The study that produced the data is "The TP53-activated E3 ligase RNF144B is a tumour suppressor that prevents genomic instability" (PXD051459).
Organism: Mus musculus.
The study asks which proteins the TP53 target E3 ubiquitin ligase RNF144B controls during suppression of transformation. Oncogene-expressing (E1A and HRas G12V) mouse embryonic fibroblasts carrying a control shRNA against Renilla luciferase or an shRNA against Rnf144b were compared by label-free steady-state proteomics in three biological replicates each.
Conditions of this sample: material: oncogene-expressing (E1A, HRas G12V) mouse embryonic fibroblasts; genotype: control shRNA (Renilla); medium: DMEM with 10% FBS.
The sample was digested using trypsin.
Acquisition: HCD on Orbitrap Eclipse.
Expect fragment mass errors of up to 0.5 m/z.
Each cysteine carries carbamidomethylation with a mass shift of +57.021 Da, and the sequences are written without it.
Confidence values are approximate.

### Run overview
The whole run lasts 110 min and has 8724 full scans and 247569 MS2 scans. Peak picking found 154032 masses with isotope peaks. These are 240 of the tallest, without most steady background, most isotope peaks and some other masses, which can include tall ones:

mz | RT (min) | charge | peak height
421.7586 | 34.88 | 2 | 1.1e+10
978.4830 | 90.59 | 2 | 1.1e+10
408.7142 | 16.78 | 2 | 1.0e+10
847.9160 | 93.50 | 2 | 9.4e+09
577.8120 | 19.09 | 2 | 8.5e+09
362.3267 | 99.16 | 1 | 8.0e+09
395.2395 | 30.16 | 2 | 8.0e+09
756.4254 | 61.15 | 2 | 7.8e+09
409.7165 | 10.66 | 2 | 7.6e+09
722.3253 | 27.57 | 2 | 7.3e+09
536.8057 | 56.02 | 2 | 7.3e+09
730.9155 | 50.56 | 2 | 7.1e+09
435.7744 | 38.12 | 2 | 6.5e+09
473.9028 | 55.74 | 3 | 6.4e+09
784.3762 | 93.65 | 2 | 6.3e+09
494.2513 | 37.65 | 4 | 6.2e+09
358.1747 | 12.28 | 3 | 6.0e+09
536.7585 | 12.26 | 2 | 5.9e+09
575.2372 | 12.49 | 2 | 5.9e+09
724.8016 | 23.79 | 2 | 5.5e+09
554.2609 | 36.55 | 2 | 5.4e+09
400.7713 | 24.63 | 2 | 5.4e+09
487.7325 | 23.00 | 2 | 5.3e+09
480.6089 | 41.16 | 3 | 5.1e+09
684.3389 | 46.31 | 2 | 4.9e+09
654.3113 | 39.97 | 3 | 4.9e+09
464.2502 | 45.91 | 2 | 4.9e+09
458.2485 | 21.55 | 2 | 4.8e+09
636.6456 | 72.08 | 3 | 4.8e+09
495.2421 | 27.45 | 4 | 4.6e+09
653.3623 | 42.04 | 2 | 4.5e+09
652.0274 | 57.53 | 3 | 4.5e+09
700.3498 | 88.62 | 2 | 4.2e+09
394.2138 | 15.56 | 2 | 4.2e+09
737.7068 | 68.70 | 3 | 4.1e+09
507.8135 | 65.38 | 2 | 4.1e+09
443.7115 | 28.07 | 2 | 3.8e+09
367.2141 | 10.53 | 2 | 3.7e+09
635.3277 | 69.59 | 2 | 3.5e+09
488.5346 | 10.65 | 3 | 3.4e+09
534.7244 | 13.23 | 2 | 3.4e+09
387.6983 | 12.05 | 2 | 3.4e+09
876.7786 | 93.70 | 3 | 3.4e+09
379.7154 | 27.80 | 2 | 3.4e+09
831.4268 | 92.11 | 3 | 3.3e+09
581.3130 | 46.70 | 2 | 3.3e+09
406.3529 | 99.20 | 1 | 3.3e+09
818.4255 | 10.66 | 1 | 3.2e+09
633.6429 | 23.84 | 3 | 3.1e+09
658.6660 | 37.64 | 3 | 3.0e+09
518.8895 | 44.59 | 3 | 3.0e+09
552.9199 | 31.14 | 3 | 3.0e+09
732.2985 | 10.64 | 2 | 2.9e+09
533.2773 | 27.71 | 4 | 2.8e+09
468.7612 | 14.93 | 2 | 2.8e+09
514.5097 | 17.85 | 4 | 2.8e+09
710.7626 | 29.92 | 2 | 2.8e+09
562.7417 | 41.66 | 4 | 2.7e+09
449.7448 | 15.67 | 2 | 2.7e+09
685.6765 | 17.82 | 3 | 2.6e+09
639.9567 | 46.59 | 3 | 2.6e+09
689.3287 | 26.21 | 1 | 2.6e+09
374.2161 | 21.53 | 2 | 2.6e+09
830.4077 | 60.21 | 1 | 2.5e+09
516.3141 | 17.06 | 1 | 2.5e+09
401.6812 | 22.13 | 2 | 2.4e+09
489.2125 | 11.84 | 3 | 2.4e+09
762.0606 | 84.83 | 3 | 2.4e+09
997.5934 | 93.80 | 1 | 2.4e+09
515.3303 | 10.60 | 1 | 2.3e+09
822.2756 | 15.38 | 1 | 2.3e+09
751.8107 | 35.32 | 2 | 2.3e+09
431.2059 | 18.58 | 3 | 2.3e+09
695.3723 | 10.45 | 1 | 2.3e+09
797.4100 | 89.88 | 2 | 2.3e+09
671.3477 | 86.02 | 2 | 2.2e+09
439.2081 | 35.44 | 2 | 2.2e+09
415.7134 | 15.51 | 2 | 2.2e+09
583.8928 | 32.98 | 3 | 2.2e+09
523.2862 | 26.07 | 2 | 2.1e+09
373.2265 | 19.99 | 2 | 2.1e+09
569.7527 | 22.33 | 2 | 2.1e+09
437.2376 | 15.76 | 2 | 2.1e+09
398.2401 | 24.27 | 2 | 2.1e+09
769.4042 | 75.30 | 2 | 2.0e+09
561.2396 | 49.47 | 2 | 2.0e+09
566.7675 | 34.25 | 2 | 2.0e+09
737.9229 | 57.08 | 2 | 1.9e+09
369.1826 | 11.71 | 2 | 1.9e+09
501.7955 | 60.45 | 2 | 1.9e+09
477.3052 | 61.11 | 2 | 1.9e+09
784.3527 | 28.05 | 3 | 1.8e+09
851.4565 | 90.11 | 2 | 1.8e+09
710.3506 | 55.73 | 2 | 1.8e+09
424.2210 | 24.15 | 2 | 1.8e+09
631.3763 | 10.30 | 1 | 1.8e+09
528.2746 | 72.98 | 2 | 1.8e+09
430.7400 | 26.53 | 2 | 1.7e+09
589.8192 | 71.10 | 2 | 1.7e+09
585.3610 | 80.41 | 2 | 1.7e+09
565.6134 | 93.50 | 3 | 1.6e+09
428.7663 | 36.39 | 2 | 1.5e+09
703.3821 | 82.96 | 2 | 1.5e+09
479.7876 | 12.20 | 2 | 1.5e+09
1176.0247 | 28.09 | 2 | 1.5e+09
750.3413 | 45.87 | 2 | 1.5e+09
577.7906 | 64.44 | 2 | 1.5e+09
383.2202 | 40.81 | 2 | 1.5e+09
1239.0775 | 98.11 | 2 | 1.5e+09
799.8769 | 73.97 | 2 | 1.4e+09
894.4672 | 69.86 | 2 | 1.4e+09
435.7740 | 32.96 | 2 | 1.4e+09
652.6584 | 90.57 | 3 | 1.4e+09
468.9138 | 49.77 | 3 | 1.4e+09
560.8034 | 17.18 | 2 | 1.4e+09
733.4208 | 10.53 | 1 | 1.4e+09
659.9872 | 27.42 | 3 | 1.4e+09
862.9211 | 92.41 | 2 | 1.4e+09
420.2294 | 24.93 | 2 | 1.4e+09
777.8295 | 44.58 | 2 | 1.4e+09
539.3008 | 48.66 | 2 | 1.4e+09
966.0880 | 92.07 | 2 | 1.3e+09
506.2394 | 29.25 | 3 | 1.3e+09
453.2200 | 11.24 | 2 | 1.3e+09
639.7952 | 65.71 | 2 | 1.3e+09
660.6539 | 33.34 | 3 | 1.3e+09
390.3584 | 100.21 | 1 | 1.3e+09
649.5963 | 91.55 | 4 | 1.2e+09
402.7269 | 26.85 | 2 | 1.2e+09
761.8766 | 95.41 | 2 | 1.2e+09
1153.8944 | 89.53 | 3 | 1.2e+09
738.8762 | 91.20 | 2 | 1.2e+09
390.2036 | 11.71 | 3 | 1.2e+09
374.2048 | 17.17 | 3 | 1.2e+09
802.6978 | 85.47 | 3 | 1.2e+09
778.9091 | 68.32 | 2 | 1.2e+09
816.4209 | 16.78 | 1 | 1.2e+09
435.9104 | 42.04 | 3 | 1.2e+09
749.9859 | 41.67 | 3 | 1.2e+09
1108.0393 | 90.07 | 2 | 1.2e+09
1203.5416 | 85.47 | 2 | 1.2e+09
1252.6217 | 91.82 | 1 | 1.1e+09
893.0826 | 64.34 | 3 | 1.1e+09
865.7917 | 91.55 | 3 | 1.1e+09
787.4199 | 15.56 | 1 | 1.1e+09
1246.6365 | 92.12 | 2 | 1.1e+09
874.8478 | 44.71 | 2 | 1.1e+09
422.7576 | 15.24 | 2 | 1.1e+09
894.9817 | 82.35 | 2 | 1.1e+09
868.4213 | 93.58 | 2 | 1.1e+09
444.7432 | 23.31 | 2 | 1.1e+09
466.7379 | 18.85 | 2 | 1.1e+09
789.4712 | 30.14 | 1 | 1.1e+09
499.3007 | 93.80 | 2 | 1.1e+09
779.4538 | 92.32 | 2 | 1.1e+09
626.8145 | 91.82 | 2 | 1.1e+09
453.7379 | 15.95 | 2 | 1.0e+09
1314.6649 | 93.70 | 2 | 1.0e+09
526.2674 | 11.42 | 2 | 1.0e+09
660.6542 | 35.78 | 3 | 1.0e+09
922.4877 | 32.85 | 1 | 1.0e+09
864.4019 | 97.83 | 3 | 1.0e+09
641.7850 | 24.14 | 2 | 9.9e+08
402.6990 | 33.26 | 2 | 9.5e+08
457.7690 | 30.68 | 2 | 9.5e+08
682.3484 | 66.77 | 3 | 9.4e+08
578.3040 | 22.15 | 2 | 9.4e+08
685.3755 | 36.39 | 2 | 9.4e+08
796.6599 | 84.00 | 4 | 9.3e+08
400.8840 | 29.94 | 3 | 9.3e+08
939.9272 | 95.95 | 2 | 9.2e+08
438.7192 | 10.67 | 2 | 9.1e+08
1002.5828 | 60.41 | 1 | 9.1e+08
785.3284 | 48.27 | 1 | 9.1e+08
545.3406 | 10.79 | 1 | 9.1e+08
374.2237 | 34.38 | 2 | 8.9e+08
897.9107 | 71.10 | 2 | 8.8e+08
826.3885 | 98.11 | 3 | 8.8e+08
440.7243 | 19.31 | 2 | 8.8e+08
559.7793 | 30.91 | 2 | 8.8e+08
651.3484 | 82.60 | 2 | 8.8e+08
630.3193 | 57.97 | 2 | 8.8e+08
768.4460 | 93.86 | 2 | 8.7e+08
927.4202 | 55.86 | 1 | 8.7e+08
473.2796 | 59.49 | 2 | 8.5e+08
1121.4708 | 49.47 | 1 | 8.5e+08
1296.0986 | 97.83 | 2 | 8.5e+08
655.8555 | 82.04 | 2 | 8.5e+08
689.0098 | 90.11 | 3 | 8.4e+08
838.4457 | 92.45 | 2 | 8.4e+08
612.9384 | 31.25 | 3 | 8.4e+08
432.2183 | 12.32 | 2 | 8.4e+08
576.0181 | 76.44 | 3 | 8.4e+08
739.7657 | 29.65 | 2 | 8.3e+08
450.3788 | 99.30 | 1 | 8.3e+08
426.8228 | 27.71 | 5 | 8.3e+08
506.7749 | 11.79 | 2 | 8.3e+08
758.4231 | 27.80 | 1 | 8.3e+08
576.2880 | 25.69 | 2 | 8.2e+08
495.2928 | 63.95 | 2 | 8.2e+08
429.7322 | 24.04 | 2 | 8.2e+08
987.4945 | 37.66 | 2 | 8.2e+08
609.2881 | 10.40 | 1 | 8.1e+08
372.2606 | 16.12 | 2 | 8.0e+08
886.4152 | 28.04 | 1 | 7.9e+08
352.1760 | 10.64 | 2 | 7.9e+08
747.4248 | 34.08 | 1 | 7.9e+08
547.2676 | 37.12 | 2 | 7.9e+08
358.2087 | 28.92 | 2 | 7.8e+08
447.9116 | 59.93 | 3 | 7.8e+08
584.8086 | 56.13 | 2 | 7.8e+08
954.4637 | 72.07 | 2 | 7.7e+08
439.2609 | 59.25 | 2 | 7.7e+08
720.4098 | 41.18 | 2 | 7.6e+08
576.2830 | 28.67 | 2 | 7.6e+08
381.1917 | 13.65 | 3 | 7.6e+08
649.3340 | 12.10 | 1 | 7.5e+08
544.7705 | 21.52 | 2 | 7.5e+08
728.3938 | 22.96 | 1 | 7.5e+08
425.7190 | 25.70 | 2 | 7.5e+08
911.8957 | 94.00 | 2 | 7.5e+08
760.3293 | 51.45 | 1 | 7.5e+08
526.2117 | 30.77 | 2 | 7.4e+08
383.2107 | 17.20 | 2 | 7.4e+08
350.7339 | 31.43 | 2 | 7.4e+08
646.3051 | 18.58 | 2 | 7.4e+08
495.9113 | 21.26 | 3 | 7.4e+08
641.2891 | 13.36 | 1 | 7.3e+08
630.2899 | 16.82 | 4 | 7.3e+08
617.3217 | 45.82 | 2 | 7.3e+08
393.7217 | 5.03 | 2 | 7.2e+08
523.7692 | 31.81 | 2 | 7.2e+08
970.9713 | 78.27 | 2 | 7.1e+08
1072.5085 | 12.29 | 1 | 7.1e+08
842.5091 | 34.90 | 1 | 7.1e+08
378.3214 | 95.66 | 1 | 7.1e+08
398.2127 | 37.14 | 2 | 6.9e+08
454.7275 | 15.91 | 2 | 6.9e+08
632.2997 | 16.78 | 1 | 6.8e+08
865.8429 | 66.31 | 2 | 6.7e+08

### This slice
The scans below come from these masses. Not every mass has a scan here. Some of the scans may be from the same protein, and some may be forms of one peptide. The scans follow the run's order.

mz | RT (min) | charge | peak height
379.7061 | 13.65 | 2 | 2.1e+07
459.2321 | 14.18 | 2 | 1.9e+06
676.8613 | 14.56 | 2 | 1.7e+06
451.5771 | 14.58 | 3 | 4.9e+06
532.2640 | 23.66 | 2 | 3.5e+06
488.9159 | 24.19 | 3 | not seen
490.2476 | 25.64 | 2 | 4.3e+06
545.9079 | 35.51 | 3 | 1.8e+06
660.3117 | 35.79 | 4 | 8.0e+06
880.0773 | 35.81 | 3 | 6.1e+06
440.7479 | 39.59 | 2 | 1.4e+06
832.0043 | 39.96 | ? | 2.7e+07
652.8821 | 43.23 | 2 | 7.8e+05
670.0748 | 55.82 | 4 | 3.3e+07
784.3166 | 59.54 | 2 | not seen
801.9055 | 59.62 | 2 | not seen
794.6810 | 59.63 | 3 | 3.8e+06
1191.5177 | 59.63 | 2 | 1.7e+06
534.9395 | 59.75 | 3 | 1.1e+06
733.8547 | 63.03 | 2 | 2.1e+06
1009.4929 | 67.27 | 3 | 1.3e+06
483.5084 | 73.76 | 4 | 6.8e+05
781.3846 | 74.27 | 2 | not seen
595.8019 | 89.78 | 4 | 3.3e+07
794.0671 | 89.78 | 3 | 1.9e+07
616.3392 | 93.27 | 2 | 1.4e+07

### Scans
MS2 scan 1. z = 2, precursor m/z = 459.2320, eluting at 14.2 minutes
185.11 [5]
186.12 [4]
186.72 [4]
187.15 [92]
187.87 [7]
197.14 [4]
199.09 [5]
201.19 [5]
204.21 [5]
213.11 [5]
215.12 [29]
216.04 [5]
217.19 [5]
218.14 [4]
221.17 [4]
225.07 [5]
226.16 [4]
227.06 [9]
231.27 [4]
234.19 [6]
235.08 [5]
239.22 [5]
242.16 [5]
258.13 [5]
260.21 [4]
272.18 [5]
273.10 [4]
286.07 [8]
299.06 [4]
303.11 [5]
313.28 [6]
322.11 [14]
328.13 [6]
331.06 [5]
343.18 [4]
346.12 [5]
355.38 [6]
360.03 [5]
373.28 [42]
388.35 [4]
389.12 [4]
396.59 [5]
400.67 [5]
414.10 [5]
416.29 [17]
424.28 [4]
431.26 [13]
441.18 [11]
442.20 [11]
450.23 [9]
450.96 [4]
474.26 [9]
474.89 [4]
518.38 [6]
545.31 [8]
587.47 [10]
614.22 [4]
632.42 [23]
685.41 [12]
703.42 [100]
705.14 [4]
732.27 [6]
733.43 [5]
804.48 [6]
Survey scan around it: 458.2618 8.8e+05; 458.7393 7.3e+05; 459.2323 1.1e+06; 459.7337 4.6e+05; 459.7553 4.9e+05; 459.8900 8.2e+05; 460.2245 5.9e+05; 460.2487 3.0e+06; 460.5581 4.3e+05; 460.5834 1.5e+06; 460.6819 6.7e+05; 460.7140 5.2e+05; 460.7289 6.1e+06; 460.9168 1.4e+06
Fragment matches: 187.15 is a2, 197.14 is b2-18, 215.12 is b2, 286.07 is b3, 373.28 is y3, 416.29 is a5, 450.23 is prec-18^2+, 474.26 is y4, 632.42 is y6, 685.41 is y7-18, 703.42 is y7
Possible sequences:
- DVASATPEK, probability 99%
Source protein: Polymerase delta-interacting protein 2 (Poldip2, Q91VA6)

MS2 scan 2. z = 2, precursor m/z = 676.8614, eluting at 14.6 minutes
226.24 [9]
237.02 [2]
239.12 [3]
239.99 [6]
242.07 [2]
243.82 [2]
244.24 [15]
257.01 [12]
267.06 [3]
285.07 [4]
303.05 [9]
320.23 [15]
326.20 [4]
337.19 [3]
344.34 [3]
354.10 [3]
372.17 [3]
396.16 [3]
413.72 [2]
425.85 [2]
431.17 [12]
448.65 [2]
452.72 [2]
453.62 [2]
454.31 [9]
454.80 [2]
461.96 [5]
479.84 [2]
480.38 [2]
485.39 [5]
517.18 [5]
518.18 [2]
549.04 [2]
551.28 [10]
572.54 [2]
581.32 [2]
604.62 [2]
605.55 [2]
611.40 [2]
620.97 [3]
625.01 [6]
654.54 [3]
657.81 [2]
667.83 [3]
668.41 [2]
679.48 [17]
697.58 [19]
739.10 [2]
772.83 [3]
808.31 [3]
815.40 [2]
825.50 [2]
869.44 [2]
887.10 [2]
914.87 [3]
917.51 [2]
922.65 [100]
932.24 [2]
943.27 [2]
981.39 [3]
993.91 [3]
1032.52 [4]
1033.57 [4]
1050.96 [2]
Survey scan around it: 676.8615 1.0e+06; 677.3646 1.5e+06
Fragment matches: 226.24 is y2-18, 244.24 is y2, 285.07 is b3-18, 303.05 is b3, 372.17 is y3, 431.17 is b4, 461.96 is y8^2+, 485.39 is y4, 679.48 is y6-18, 697.58 is y6, 825.50 is y7, 922.65 is y8, 981.39 is b9
Possible sequences:
- SSQQPQPDLKPK, probability 99%
Source protein: Cordon-bleu protein-like 1 (Cobll1, Q3UMF0)

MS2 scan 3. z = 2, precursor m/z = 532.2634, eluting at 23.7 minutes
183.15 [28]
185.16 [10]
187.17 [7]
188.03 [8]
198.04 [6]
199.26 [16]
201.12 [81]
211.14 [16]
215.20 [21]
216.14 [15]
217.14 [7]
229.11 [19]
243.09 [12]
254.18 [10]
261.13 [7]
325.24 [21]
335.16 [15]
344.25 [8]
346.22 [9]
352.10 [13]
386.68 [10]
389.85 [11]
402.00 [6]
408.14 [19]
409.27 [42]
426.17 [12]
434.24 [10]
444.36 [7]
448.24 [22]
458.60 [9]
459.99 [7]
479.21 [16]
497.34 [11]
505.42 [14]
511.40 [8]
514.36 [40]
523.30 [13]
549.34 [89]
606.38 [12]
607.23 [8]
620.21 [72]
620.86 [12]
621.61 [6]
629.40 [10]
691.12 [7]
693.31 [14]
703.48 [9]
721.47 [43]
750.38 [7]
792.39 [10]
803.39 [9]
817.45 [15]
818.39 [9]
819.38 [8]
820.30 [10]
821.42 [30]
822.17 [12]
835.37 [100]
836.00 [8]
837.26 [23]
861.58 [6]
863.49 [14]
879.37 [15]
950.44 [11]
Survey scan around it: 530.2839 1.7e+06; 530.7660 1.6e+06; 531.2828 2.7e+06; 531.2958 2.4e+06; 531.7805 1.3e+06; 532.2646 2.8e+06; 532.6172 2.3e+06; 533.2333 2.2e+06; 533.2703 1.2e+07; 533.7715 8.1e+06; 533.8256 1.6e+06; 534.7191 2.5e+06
Fragment matches: 201.12 is a2, 211.14 is b2-18, 229.11 is b2, 325.24 is b3-18, 335.16 is y2, 409.27 is y7-18^2+, 426.17 is b4-18, 444.36 is b4, 448.24 is y3, 523.30 is prec-18^2+, 549.34 is y4, 620.21 is y5, 721.47 is y6, 835.37 is y7
Possible sequences:
- EVNTATLCR, probability 99%
Source protein: Mediator of RNA polymerase II transcription subunit 30 (Med30, Q9CQI9)

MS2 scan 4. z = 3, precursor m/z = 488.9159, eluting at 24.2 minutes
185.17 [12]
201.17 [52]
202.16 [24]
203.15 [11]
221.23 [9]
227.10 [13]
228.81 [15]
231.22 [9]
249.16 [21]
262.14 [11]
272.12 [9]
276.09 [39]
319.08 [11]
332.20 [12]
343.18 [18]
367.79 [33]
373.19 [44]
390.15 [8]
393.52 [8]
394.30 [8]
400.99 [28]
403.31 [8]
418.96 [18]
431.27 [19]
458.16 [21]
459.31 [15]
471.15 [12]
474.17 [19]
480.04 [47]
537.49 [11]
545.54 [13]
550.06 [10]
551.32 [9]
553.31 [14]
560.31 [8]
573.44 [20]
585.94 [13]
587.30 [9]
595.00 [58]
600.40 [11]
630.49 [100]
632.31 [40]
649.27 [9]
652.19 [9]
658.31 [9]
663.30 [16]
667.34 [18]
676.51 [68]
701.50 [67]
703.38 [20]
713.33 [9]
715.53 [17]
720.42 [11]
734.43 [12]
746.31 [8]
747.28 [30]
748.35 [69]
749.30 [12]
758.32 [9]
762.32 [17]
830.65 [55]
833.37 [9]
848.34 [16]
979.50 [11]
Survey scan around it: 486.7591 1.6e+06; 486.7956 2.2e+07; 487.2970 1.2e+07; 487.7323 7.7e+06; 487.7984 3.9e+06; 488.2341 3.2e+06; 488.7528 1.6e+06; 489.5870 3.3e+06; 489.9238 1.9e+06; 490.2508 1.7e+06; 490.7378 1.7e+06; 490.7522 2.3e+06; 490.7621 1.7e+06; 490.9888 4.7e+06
Against scan 1, the neutral mass is about 547.28 Da heavier. Shared peaks include scan 1's y3, y4, y6 and y7. Shifted by that mass: that scan's b2 to 762.32 (b6 here), b3 to 833.37 (b7 here).
Fragment matches: 249.16 is a2, 276.09 is y2, 332.20 is b5^2+, 373.19 is y3, 393.52 is y8-17^2+, 474.17 is y4, 537.49 is y10^2+, 595.00 is y11^2+, 632.31 is y6, 663.30 is b5, 676.51 is y12^2+, 703.38 is y7, 762.32 is b6, 833.37 is b7
Possible sequences:
- LYDRDVASATPEK, probability 99%
Source protein: Polymerase delta-interacting protein 2 (Poldip2, Q91VA6)

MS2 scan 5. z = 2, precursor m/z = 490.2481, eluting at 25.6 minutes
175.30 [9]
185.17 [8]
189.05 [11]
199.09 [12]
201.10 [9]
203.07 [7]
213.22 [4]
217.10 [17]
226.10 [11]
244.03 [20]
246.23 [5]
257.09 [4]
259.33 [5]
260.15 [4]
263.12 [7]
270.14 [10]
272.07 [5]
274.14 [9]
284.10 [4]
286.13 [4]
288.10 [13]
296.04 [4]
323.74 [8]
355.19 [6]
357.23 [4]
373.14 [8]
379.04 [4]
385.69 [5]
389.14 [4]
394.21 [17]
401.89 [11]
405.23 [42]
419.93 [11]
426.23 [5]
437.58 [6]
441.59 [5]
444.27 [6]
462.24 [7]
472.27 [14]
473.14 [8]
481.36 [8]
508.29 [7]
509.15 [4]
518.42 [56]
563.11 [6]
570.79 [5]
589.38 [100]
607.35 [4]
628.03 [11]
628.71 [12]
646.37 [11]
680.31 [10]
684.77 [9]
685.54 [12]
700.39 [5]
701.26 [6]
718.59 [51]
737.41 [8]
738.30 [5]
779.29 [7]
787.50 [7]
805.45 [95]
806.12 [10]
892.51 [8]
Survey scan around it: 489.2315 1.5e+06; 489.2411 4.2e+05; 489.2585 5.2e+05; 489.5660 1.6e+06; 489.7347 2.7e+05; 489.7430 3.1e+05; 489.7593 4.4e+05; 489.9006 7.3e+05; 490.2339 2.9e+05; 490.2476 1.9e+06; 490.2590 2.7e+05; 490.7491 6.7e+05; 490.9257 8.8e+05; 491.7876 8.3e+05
Fragment matches: 244.03 is b3-18, 257.09 is y2-17, 274.14 is y2, 373.14 is b4-18, 405.23 is y3, 444.27 is b5-18, 462.24 is b5, 481.36 is prec-18^2+, 518.42 is y4, 589.38 is y5, 700.39 is y6-18, 718.59 is y6, 805.45 is y7, 892.51 is y8
Possible sequences:
- SSSEAIMVR, probability 99%
Source protein: Cordon-bleu protein-like 1 (Cobll1, Q3UMF0)

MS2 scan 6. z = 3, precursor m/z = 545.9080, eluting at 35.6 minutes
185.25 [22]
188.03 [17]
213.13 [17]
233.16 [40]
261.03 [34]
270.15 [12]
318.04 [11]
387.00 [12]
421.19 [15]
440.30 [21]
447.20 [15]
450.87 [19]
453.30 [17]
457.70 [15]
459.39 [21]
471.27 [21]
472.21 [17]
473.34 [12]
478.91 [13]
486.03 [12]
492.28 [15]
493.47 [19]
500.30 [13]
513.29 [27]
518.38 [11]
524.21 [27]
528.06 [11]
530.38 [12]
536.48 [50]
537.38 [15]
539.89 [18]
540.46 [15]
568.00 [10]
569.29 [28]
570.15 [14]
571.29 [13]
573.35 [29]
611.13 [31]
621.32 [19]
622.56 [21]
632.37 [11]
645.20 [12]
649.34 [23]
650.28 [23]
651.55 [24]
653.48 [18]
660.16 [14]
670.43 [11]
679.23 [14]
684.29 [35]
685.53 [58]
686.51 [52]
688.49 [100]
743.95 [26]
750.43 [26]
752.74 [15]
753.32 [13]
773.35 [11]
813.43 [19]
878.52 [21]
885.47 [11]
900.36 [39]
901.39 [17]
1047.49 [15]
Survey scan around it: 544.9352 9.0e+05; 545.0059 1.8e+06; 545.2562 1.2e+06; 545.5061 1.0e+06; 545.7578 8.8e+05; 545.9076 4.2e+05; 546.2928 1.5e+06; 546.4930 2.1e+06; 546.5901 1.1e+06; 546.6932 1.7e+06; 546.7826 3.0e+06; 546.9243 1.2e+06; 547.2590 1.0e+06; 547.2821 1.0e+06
Fragment matches: 233.16 is a2, 261.03 is b2, 270.15 is y2-18, 318.04 is b3, 450.87 is y8^2+, 459.39 is y13^3+, 524.21 is y9^2+, 568.00 is y10^2+, 569.29 is y5, 570.15 is y5 isotope, 611.13 is y11^2+, 684.29 is y6, 688.49 is y13^2+, 752.74 is y14^2+, 813.43 is y7, 900.36 is y8, 901.39 is y8 isotope, 1047.49 is y9
Possible sequences:
- MEGPSSFSEDGSHIR, probability 99%
Source protein: Ubiquitin carboxyl-terminal hydrolase 34 (Usp34, Q6ZQ93)

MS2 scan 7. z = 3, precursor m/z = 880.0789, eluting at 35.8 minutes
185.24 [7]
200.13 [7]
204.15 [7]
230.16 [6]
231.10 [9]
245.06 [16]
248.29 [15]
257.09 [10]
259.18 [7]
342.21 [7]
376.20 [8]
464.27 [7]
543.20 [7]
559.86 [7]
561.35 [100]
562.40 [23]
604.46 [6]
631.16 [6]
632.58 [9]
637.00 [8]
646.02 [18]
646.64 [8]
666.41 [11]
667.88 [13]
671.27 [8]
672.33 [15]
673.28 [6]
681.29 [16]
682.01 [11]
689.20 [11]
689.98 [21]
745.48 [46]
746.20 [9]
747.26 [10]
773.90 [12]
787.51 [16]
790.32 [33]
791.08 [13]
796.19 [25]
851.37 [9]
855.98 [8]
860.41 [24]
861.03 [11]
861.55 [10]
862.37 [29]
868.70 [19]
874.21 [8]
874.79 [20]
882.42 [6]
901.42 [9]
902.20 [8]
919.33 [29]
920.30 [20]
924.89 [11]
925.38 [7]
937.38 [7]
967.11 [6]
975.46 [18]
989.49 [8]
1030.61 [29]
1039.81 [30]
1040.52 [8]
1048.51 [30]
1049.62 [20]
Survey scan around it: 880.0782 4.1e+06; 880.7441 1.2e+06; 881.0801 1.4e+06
Fragment matches: 230.16 is y2-18, 231.10 is y2-17, 248.29 is y2, 257.09 is b2, 464.27 is y4, 543.20 is y5-18, 559.86 is b9^2+, 561.35 is y5, 562.40 is y5 isotope, 604.46 is a5, 632.58 is b5, 637.00 is b11-18^2+, 646.02 is b11^2+, 671.27 is y6-18, 672.33 is y6-17 or b12-18^2+, 681.29 is b12^2+, 689.20 is y6, 745.48 is b6 or b13^2+, 790.32 is y7, 796.19 is b14^2+, 860.41 is b7 or b15^2+, 874.21 is prec-18^3+, 901.42 is y8-18, 919.33 is y8, 920.30 is y8 isotope, 924.89 is b16^2+, 975.46 is b17^2+, 989.49 is b8, 1030.61 is b18-18^2+ or y9-18, 1039.81 is b18^2+, 1048.51 is y9, 1049.62 is y9 isotope
Possible sequences:
- KKPFMLDEEGDAQTEETQPSETK, probability 99%
Source protein: Eukaryotic translation initiation factor 2 subunit 2 (Eif2s2, Q99L45)

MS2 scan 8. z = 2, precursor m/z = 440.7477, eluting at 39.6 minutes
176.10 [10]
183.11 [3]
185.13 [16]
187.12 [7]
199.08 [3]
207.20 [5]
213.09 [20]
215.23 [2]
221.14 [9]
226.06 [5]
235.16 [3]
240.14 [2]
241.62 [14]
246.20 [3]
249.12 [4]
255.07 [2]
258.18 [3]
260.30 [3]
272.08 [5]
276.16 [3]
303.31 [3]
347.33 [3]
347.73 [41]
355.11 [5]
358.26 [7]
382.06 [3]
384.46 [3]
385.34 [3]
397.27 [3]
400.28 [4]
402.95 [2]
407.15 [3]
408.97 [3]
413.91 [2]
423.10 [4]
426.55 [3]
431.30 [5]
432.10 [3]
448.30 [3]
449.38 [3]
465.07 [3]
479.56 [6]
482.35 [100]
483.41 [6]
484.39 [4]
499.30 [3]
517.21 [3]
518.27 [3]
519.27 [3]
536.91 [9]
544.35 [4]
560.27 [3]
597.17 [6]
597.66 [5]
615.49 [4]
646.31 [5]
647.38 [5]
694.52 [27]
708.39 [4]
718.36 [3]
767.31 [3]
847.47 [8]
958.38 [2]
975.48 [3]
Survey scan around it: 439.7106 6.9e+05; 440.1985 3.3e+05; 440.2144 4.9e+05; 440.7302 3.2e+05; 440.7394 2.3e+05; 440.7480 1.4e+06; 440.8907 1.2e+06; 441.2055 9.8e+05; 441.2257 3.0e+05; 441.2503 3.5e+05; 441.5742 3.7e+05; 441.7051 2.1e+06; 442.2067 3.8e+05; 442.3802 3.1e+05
Fragment matches: 187.12 is b2, 241.62 is y4^2+, 272.08 is y2, 347.73 is y6^2+, 385.34 is y3, 482.35 is y4, 483.41 is y4 isotope, 694.52 is y6
Possible sequences:
- SVPDPLPR, probability 99%
Source protein: Cordon-bleu protein-like 1 (Cobll1, Q3UMF0)

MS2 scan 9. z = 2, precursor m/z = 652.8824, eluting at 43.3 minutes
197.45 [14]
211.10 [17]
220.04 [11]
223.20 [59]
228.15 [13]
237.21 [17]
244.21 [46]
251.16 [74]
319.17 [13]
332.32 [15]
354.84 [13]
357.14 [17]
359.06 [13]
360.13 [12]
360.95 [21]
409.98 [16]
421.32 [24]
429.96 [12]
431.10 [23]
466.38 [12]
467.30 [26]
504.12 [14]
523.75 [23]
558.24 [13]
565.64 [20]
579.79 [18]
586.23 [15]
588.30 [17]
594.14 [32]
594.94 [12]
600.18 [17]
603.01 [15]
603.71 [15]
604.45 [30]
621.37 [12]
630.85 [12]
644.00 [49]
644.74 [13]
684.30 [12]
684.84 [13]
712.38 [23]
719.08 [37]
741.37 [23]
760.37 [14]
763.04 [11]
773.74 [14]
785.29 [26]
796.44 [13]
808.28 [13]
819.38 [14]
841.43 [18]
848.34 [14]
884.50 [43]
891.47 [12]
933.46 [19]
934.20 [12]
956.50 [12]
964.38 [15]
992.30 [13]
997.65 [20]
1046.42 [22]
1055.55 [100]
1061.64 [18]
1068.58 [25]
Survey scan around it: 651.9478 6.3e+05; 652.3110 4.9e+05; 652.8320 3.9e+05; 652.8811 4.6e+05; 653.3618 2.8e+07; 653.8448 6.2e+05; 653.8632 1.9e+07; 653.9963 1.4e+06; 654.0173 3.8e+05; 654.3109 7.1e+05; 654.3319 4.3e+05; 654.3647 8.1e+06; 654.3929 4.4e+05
Fragment matches: 244.21 is y2, 421.32 is b4, 604.45 is y11^2+ or b6-17, 621.37 is b6, 644.00 is prec-18^2+, 684.30 is y6, 884.50 is y8, 997.65 is y9, 1061.64 is b10
Possible sequences:
- PPLIVTPSQQPK, probability 99%
Source protein: Arginine--tRNA ligase, cytoplasmic (Rars1, Q9D0I9)

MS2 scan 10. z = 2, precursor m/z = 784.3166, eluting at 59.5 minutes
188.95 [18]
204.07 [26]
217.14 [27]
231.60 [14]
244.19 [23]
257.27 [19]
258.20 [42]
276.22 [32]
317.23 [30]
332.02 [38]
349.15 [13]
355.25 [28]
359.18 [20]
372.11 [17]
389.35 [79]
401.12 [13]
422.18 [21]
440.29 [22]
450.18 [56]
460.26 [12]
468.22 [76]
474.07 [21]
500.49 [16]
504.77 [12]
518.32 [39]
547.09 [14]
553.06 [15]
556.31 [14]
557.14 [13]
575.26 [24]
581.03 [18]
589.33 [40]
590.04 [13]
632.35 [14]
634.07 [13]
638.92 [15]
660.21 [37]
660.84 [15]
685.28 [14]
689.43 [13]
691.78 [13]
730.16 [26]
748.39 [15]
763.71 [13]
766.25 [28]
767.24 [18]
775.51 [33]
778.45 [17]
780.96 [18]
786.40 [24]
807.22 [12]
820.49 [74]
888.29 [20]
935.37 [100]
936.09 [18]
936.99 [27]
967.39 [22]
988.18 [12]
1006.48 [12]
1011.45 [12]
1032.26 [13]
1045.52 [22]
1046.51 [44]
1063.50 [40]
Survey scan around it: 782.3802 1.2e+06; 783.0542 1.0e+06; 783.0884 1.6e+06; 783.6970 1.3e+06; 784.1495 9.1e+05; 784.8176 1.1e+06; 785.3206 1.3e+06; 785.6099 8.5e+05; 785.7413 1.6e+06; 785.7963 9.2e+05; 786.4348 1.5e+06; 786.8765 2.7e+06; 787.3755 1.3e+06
Fragment matches: 257.27 is b2-18, 276.22 is y2, 372.11 is b3-18, 389.35 is y3, 468.22 is y8^2+, 518.32 is y4, 589.33 is y5, 590.04 is y10^2+, 660.21 is y6, 748.39 is b6, 775.51 is prec-18^2+, 820.49 is y7, 935.37 is y8, 1045.52 is y9-18, 1063.50 is y9
Possible sequences:
- (+42.01)-MTDDQDCAAELEK, probability 99%
Source protein: Caspase-7 (Casp7, P97864)

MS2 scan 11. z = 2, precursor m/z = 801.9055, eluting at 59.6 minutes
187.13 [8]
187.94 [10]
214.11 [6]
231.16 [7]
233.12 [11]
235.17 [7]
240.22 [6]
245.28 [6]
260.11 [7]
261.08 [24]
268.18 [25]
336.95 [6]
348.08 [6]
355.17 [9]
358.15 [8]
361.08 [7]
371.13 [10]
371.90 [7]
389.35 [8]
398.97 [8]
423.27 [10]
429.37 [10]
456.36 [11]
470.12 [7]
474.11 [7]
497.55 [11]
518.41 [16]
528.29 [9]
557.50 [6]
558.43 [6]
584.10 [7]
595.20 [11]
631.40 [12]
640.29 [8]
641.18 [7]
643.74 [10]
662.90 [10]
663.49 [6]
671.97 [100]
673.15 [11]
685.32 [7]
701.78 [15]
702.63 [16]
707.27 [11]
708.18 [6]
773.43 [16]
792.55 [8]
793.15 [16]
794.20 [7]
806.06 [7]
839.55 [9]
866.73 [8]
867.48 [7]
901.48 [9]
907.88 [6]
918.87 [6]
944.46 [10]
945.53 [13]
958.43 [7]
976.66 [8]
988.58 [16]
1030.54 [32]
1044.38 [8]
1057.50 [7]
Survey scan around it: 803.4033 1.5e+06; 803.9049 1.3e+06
Fragment matches: 233.12 is a2, 260.11 is y2, 261.08 is b2, 358.15 is b3, 389.35 is y3, 429.37 is b4, 518.41 is y4, 528.29 is b5, 631.40 is y5, 671.97 is y13^2+, 702.63 is y6, 773.43 is y7, 793.15 is prec-18^2+, 901.48 is y8 or b9, 988.58 is y9
Possible sequences:
- MEPAVSSQAAIEELK, probability 99%
Source protein: SH3 domain-containing kinase-binding protein 1 (Sh3kbp1, Q8R550)

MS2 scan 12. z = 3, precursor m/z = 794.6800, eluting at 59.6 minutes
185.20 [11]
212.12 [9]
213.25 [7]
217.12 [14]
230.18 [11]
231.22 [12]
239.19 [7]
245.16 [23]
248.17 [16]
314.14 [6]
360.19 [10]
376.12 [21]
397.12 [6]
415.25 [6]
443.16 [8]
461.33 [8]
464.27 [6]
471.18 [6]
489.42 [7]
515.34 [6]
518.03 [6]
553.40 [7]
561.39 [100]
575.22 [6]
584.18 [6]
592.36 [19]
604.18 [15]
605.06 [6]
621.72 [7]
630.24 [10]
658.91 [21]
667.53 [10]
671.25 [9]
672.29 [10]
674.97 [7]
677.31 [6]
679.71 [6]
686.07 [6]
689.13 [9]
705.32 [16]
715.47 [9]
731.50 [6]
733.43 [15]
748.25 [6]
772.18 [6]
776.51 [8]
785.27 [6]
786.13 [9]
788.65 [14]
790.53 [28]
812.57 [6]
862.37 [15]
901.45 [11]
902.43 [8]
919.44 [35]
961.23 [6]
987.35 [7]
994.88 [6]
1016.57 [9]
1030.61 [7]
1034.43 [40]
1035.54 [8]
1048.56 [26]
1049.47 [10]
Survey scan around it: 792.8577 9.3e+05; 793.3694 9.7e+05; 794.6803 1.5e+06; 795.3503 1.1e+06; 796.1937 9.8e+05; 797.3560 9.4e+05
Compared with scan 7, the neutral mass is about 256.20 Da lighter. The peaks in common include scan 7's y2, y4, y5, y7 and y9. Moved by the same mass, divided by the ion's charge: that scan's b5 to 376.12 (b3 here), b8 to 733.43 (b6 here), b12^2+ to 553.40 (b10^2+ here).
Fragment matches: 217.12 is a2, 230.18 is y2-18, 231.22 is y2-17, 245.16 is b2, 248.17 is y2, 360.19 is y3-17, 376.12 is b3, 461.33 is a4, 464.27 is y4, 471.18 is b4-18, 489.42 is b4, 553.40 is b10^2+, 561.39 is y5, 575.22 is y10^2+, 604.18 is b5, 605.06 is b5 isotope, 658.91 is b12-18^2+, 674.97 is y12^2+, 705.32 is a6, 733.43 is b6, 790.53 is y7, 862.37 is b7, 901.45 is y8-18 or b8-18, 919.44 is y8 or b8, 1034.43 is b9, 1035.54 is b9 isotope, 1048.56 is y9, 1049.47 is y9 isotope
Possible sequences:
- PFMLDEEGDAQTEETQPSETK, probability 99%
Source protein: Eukaryotic translation initiation factor 2 subunit 2 (Eif2s2, Q99L45)

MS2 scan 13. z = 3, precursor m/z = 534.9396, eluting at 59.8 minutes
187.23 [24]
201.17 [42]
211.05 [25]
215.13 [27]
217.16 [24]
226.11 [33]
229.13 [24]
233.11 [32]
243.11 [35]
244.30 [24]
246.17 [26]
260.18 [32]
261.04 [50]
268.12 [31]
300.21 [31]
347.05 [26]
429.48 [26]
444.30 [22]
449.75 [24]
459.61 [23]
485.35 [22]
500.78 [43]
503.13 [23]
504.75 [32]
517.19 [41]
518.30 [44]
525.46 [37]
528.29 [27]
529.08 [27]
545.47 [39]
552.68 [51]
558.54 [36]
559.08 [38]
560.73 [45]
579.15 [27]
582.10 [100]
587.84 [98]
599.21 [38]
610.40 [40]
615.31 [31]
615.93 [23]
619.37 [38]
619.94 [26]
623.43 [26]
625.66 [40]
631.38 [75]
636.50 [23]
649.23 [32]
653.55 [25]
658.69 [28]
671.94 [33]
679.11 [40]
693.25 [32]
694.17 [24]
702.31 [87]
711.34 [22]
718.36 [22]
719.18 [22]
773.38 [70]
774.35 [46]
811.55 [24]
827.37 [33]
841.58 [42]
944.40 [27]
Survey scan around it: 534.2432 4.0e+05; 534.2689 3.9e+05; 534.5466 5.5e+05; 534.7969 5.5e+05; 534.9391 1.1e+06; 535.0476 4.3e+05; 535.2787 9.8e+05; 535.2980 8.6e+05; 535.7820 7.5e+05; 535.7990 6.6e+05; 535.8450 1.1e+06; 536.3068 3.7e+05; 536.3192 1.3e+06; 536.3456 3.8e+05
The same neutral mass as scan 11, in a different charge state and at about the same time. Recurring here: that scan's b2, b5, y2, y4, y5, y7 and y13^2+.
Fragment matches: 233.11 is a2, 260.18 is y2, 261.04 is b2, 518.30 is y4, 528.29 is b5, 529.08 is prec-18^3+, 587.84 is y11^2+, 615.31 is b6, 623.43 is y12^2+, 631.38 is y5, 671.94 is y13^2+, 702.31 is b7 or y6, 773.38 is y7
Possible sequences:
- MEPAVSSQAAIEELK, probability 99%
Source protein: SH3 domain-containing kinase-binding protein 1 (Sh3kbp1, Q8R550)

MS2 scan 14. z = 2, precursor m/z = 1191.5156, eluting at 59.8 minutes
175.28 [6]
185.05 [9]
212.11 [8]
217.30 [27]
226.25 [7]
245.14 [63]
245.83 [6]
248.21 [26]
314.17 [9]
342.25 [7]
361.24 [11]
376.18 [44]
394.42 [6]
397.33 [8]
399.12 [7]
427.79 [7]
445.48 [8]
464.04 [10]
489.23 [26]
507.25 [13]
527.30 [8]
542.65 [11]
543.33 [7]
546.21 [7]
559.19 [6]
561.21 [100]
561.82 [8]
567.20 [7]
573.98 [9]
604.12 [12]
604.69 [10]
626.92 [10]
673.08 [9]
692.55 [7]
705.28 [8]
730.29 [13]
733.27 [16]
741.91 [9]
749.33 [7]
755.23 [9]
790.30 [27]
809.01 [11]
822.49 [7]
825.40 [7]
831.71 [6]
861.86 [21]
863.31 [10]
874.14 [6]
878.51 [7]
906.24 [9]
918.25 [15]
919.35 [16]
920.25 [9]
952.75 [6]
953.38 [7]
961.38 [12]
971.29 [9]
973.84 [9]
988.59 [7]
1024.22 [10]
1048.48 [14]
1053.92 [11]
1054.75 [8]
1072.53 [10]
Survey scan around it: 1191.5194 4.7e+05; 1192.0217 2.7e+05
Same neutral mass as scan 12, at another charge and at about the same time. Recurring here: scan 12's b3, b4, b5, b6, y2, y5, y7 and y9.
Fragment matches: 245.14 is b2, 248.21 is y2, 376.18 is b3, 489.23 is b4, 543.33 is y5-18, 561.21 is y5, 604.12 is b5, 705.28 is a6, 733.27 is b6, 790.30 is y7, 825.40 is y15^2+, 919.35 is b8 or y8, 1048.48 is y9
Possible sequences:
- PFMLDEEGDAQTEETQPSETK, probability 99%
Source protein: Eukaryotic translation initiation factor 2 subunit 2 (Eif2s2, Q99L45)

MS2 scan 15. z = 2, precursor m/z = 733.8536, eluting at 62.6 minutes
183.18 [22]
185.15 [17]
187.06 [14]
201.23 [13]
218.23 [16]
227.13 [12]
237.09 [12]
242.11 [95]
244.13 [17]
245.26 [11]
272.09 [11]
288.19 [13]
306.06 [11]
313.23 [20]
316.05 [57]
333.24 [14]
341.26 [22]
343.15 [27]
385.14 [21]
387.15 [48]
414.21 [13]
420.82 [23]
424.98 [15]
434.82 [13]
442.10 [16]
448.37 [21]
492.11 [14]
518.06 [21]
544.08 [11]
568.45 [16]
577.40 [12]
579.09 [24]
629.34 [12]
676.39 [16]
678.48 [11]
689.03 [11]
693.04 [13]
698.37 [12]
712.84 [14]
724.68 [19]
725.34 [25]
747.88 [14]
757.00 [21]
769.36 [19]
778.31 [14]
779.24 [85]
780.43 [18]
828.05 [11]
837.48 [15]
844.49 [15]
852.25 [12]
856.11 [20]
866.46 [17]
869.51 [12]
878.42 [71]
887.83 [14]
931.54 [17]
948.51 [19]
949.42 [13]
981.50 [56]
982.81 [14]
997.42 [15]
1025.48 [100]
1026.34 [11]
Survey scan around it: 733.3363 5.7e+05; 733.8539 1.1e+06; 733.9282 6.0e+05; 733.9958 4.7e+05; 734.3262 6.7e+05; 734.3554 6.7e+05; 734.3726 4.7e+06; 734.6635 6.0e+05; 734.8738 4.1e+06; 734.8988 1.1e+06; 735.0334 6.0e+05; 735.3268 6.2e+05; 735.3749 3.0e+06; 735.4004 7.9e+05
Fragment matches: 218.23 is y2, 242.11 is b3, 313.23 is a4, 333.24 is y3, 341.26 is b4, 414.21 is a5, 448.37 is y4, 577.40 is y5, 779.24 is y7, 780.43 is y7 isotope, 878.42 is y8, 1025.48 is y9, 1026.34 is y9 isotope
Possible sequences:
- GLAVTFVSDEN(+0.98)DAK, probability 98%
Source protein: ATP-dependent RNA helicase DDX39A (Ddx39a, Q8VDW0)

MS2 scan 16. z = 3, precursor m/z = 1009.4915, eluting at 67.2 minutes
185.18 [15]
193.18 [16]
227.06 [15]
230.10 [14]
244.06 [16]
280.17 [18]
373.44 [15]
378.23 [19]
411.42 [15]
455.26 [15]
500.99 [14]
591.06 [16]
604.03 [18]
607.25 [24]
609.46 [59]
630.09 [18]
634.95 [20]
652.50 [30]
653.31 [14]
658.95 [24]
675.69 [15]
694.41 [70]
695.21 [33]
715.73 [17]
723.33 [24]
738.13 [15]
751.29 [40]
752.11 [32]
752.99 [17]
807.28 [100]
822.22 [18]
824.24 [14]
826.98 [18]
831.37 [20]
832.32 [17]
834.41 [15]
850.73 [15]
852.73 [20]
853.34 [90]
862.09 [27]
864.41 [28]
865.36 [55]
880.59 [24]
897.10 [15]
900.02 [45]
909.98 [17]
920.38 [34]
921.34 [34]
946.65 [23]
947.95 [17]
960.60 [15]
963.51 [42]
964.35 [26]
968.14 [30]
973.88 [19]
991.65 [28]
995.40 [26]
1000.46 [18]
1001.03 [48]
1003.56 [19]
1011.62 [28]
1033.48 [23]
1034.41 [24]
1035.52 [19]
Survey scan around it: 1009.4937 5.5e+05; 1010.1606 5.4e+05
Fragment matches: 185.18 is b2, 230.10 is y2-18, 604.03 is b12^2+, 607.25 is y5, 609.46 is y11^2+, 694.41 is y6, 695.21 is y6 isotope, 751.29 is b7, 807.28 is y7, 864.41 is b8, 920.38 is y8, 947.95 is y28^3+, 963.51 is b9, 964.35 is b9 isotope, 1033.48 is y9
Possible sequences:
- ALQDSHVIVEGGSGEGQGSPSLLLSDDETK isolated at M+1, probability 90%
Source protein: TBC1 domain family member 9B (Tbc1d9b, Q5SVR0)

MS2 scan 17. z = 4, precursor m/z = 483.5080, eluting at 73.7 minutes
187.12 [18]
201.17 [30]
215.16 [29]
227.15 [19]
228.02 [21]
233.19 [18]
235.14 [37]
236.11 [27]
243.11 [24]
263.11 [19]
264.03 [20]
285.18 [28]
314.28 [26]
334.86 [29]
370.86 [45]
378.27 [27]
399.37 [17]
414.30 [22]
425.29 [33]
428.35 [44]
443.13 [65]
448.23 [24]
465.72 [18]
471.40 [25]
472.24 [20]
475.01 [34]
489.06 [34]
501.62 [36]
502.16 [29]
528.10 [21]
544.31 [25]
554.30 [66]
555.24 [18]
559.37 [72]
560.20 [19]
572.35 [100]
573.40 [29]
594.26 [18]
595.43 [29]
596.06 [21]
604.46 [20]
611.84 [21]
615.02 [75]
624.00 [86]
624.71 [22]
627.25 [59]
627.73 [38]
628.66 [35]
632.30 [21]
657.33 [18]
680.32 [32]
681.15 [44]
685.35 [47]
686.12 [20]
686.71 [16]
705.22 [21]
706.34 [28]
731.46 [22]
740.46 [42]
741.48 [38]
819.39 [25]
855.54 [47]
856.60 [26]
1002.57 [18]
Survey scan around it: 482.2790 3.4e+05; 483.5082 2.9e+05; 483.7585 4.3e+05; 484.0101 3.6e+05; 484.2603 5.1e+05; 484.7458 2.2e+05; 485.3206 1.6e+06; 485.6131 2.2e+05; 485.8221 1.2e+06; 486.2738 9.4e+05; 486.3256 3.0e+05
Fragment matches: 187.12 is y2-17, 285.18 is b2, 314.28 is y6^2+, 370.86 is y7^2+, 414.30 is y4, 428.35 is y8^2+, 471.40 is b3, 501.62 is y9^2+, 554.30 is b4-18, 559.37 is y10^2+, 572.35 is b4, 573.40 is b4 isotope, 624.00 is y11^2+, 680.32 is y12^2+, 685.35 is b5, 740.46 is y7, 855.54 is y8, 856.60 is y8 isotope, 1002.57 is y9
Possible sequences:
- RQWTLEDFDIGRPLGK, probability 99%
Source protein: Aurora kinase A (Aurka, P97477)

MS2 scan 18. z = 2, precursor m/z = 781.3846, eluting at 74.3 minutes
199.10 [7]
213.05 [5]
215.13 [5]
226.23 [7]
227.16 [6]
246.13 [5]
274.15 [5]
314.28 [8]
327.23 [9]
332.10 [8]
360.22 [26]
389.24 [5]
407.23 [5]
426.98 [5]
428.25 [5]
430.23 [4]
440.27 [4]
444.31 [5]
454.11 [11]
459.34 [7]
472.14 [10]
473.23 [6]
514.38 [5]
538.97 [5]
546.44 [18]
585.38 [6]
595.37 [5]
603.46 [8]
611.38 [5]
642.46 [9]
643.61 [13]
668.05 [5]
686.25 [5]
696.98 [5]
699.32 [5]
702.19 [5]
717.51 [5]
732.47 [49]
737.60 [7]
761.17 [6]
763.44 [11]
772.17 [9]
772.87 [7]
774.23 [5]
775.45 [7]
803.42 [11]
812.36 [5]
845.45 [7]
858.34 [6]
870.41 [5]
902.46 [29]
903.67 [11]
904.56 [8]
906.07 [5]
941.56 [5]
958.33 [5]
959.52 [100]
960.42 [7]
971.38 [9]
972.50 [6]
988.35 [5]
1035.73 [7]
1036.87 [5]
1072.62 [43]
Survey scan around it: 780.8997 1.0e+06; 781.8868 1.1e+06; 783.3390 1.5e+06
Fragment matches: 246.13 is a3, 274.15 is b3, 360.22 is y3, 459.34 is y4, 472.14 is b5-18, 546.44 is y5, 585.38 is b6-18, 603.46 is b6, 699.32 is b8-18, 732.47 is y6, 772.17 is prec-18^2+, 812.36 is b9-18, 845.45 is y7, 902.46 is y8, 941.56 is y9-18, 959.52 is y9, 960.42 is y9 isotope, 1072.62 is y10
Possible sequences:
- SAN(+0.98)SELGGIWSVGQR, probability 98%
Source protein: COP9 signalosome complex subunit 8 (Cops8, Q8VBV7)

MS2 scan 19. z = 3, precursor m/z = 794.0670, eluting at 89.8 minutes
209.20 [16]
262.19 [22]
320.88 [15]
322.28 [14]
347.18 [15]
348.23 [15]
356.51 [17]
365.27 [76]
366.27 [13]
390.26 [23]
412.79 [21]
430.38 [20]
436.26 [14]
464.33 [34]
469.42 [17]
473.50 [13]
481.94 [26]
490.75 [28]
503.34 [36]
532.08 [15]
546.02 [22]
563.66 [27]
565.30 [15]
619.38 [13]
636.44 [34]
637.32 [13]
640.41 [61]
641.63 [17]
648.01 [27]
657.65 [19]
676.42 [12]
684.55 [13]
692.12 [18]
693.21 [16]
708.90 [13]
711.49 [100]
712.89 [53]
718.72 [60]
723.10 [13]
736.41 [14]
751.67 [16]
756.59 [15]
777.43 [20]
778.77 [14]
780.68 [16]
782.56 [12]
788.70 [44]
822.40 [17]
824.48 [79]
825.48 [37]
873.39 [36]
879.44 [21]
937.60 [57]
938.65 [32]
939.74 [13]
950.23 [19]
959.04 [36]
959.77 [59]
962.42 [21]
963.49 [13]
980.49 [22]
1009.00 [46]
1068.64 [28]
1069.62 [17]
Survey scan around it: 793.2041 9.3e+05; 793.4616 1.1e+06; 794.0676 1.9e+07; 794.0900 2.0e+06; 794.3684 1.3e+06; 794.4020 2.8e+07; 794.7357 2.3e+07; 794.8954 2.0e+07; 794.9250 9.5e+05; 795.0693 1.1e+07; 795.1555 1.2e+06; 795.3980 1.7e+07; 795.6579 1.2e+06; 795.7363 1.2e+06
Fragment matches: 262.19 is y2, 320.88 is y5^2+, 348.23 is b3-17, 365.27 is b3, 366.27 is b3 isotope, 390.26 is y3, 412.79 is y7^2+, 464.33 is b4, 469.42 is y8^2+, 490.75 is b9^2+, 503.34 is y4, 563.66 is y10^2+, 619.38 is b6-17 or b11-18^2+, 636.44 is b6, 637.32 is b6 isotope, 640.41 is y5, 648.01 is b12-18^2+, 711.49 is y6, 718.72 is y19^3+, 751.67 is y13^2+, 822.40 is b7, 824.48 is y7, 825.48 is y7 isotope, 873.39 is y15^2+, 879.44 is b8, 937.60 is y8, 938.65 is y8 isotope, 959.04 is y17^2+, 980.49 is b9, 1009.00 is y18^2+, 1068.64 is y9, 1069.62 is y9 isotope
Possible sequences:
- LNHVGDWGTQFGMLIAHLQDK, probability 99%
Source protein: Arginine--tRNA ligase, cytoplasmic (Rars1, Q9D0I9)

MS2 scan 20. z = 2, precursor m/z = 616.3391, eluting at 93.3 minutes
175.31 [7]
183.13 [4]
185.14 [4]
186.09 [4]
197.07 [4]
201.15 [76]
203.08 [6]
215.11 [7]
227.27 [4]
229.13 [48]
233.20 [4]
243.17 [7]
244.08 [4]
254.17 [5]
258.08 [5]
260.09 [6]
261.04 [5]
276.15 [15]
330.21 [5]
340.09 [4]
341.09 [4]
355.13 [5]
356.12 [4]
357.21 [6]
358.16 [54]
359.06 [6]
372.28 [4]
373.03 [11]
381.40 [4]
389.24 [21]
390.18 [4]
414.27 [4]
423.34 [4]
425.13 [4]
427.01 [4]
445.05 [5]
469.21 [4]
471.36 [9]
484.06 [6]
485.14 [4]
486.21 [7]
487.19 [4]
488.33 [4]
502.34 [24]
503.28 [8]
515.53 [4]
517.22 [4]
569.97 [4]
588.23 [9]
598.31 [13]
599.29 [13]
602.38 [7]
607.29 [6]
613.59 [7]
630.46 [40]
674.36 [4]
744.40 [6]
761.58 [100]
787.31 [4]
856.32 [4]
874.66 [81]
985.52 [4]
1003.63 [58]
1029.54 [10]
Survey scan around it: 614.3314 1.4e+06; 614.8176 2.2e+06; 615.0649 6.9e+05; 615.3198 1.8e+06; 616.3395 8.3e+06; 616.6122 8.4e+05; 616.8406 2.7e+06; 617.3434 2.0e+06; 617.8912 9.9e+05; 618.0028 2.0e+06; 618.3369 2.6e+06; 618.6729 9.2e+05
Fragment matches: 175.31 is y1, 201.15 is a2, 229.13 is b2, 276.15 is y2, 330.21 is a3, 340.09 is b3-18, 358.16 is b3, 359.06 is b3 isotope, 389.24 is y3, 390.18 is y3 isotope, 471.36 is b4, 502.34 is y4, 503.28 is y4 isotope, 602.38 is b5, 630.46 is y5, 744.40 is y6-17, 761.58 is y6, 874.66 is y7, 985.52 is y8-18, 1003.63 is y8, 1029.54 is a9
Possible sequences:
- DLEIMQILTR, probability 99%
Source protein: Caspase-7 (Casp7, P97864)

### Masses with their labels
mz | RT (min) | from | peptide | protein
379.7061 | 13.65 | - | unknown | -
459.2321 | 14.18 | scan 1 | DVASATPEK | Poldip2
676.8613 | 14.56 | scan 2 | SSQQPQPDLKPK | Cobll1
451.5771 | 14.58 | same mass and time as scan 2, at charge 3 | SSQQPQPDLKPK | Cobll1
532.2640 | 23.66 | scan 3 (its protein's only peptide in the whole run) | EVNTATLCR | Med30 (rests on one peptide)
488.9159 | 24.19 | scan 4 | LYDRDVASATPEK | Poldip2
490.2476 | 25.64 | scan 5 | SSSEAIMVR | Cobll1
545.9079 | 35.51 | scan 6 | MEGPSSFSEDGSHIR | Usp34
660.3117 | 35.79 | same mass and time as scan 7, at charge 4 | KKPFMLDEEGDAQTEETQPSETK | Eif2s2
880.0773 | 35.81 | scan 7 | KKPFMLDEEGDAQTEETQPSETK | Eif2s2
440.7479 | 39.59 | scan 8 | SVPDPLPR | Cobll1
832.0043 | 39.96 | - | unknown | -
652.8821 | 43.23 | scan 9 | PPLIVTPSQQPK | Rars1
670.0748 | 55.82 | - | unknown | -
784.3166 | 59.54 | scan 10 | (+42.01)-MTDDQDCAAELEK | Casp7
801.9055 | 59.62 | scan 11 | MEPAVSSQAAIEELK | Sh3kbp1
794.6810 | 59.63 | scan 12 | PFMLDEEGDAQTEETQPSETK | Eif2s2
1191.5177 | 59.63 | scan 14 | PFMLDEEGDAQTEETQPSETK | Eif2s2
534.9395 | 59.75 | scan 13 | MEPAVSSQAAIEELK | Sh3kbp1
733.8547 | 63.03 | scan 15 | GLAVTFVSDEN(+0.98)DAK | Ddx39a
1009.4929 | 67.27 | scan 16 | ALQDSHVIVEGGSGEGQGSPSLLLSDDETK isolated at M+1 | Tbc1d9b
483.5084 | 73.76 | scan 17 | RQWTLEDFDIGRPLGK | Aurka
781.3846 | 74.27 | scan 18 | SAN(+0.98)SELGGIWSVGQR | Cops8
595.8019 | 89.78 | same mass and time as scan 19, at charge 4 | LNHVGDWGTQFGMLIAHLQDK | Rars1
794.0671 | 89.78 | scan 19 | LNHVGDWGTQFGMLIAHLQDK | Rars1
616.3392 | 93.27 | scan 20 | DLEIMQILTR | Casp7

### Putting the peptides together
- Scans 1 and 4: 2 peptides of Polymerase delta-interacting protein 2 (Poldip2, Q91VA6). These scans cover residues 102-114 of its 368 residues.
- Scans 2, 5 and 8: 3 peptides of Cordon-bleu protein-like 1 (Cobll1, Q3UMF0). These scans cover residues 4-11, 373-381 and 871-882 of its 1273 residues.
- Scans 7, 12 and 14: 2 peptides of Eukaryotic translation initiation factor 2 subunit 2 (Eif2s2, Q99L45). These scans cover residues 20-42 of its 331 residues.
- Scans 9 and 19: 2 peptides of Arginine--tRNA ligase, cytoplasmic (Rars1, Q9D0I9). These scans cover residues 98-109 and 235-255 of its 660 residues.
- Scans 10 and 20: 2 peptides of Caspase-7 (Casp7, P97864). These scans cover residues 1-13 and 255-264 of its 303 residues.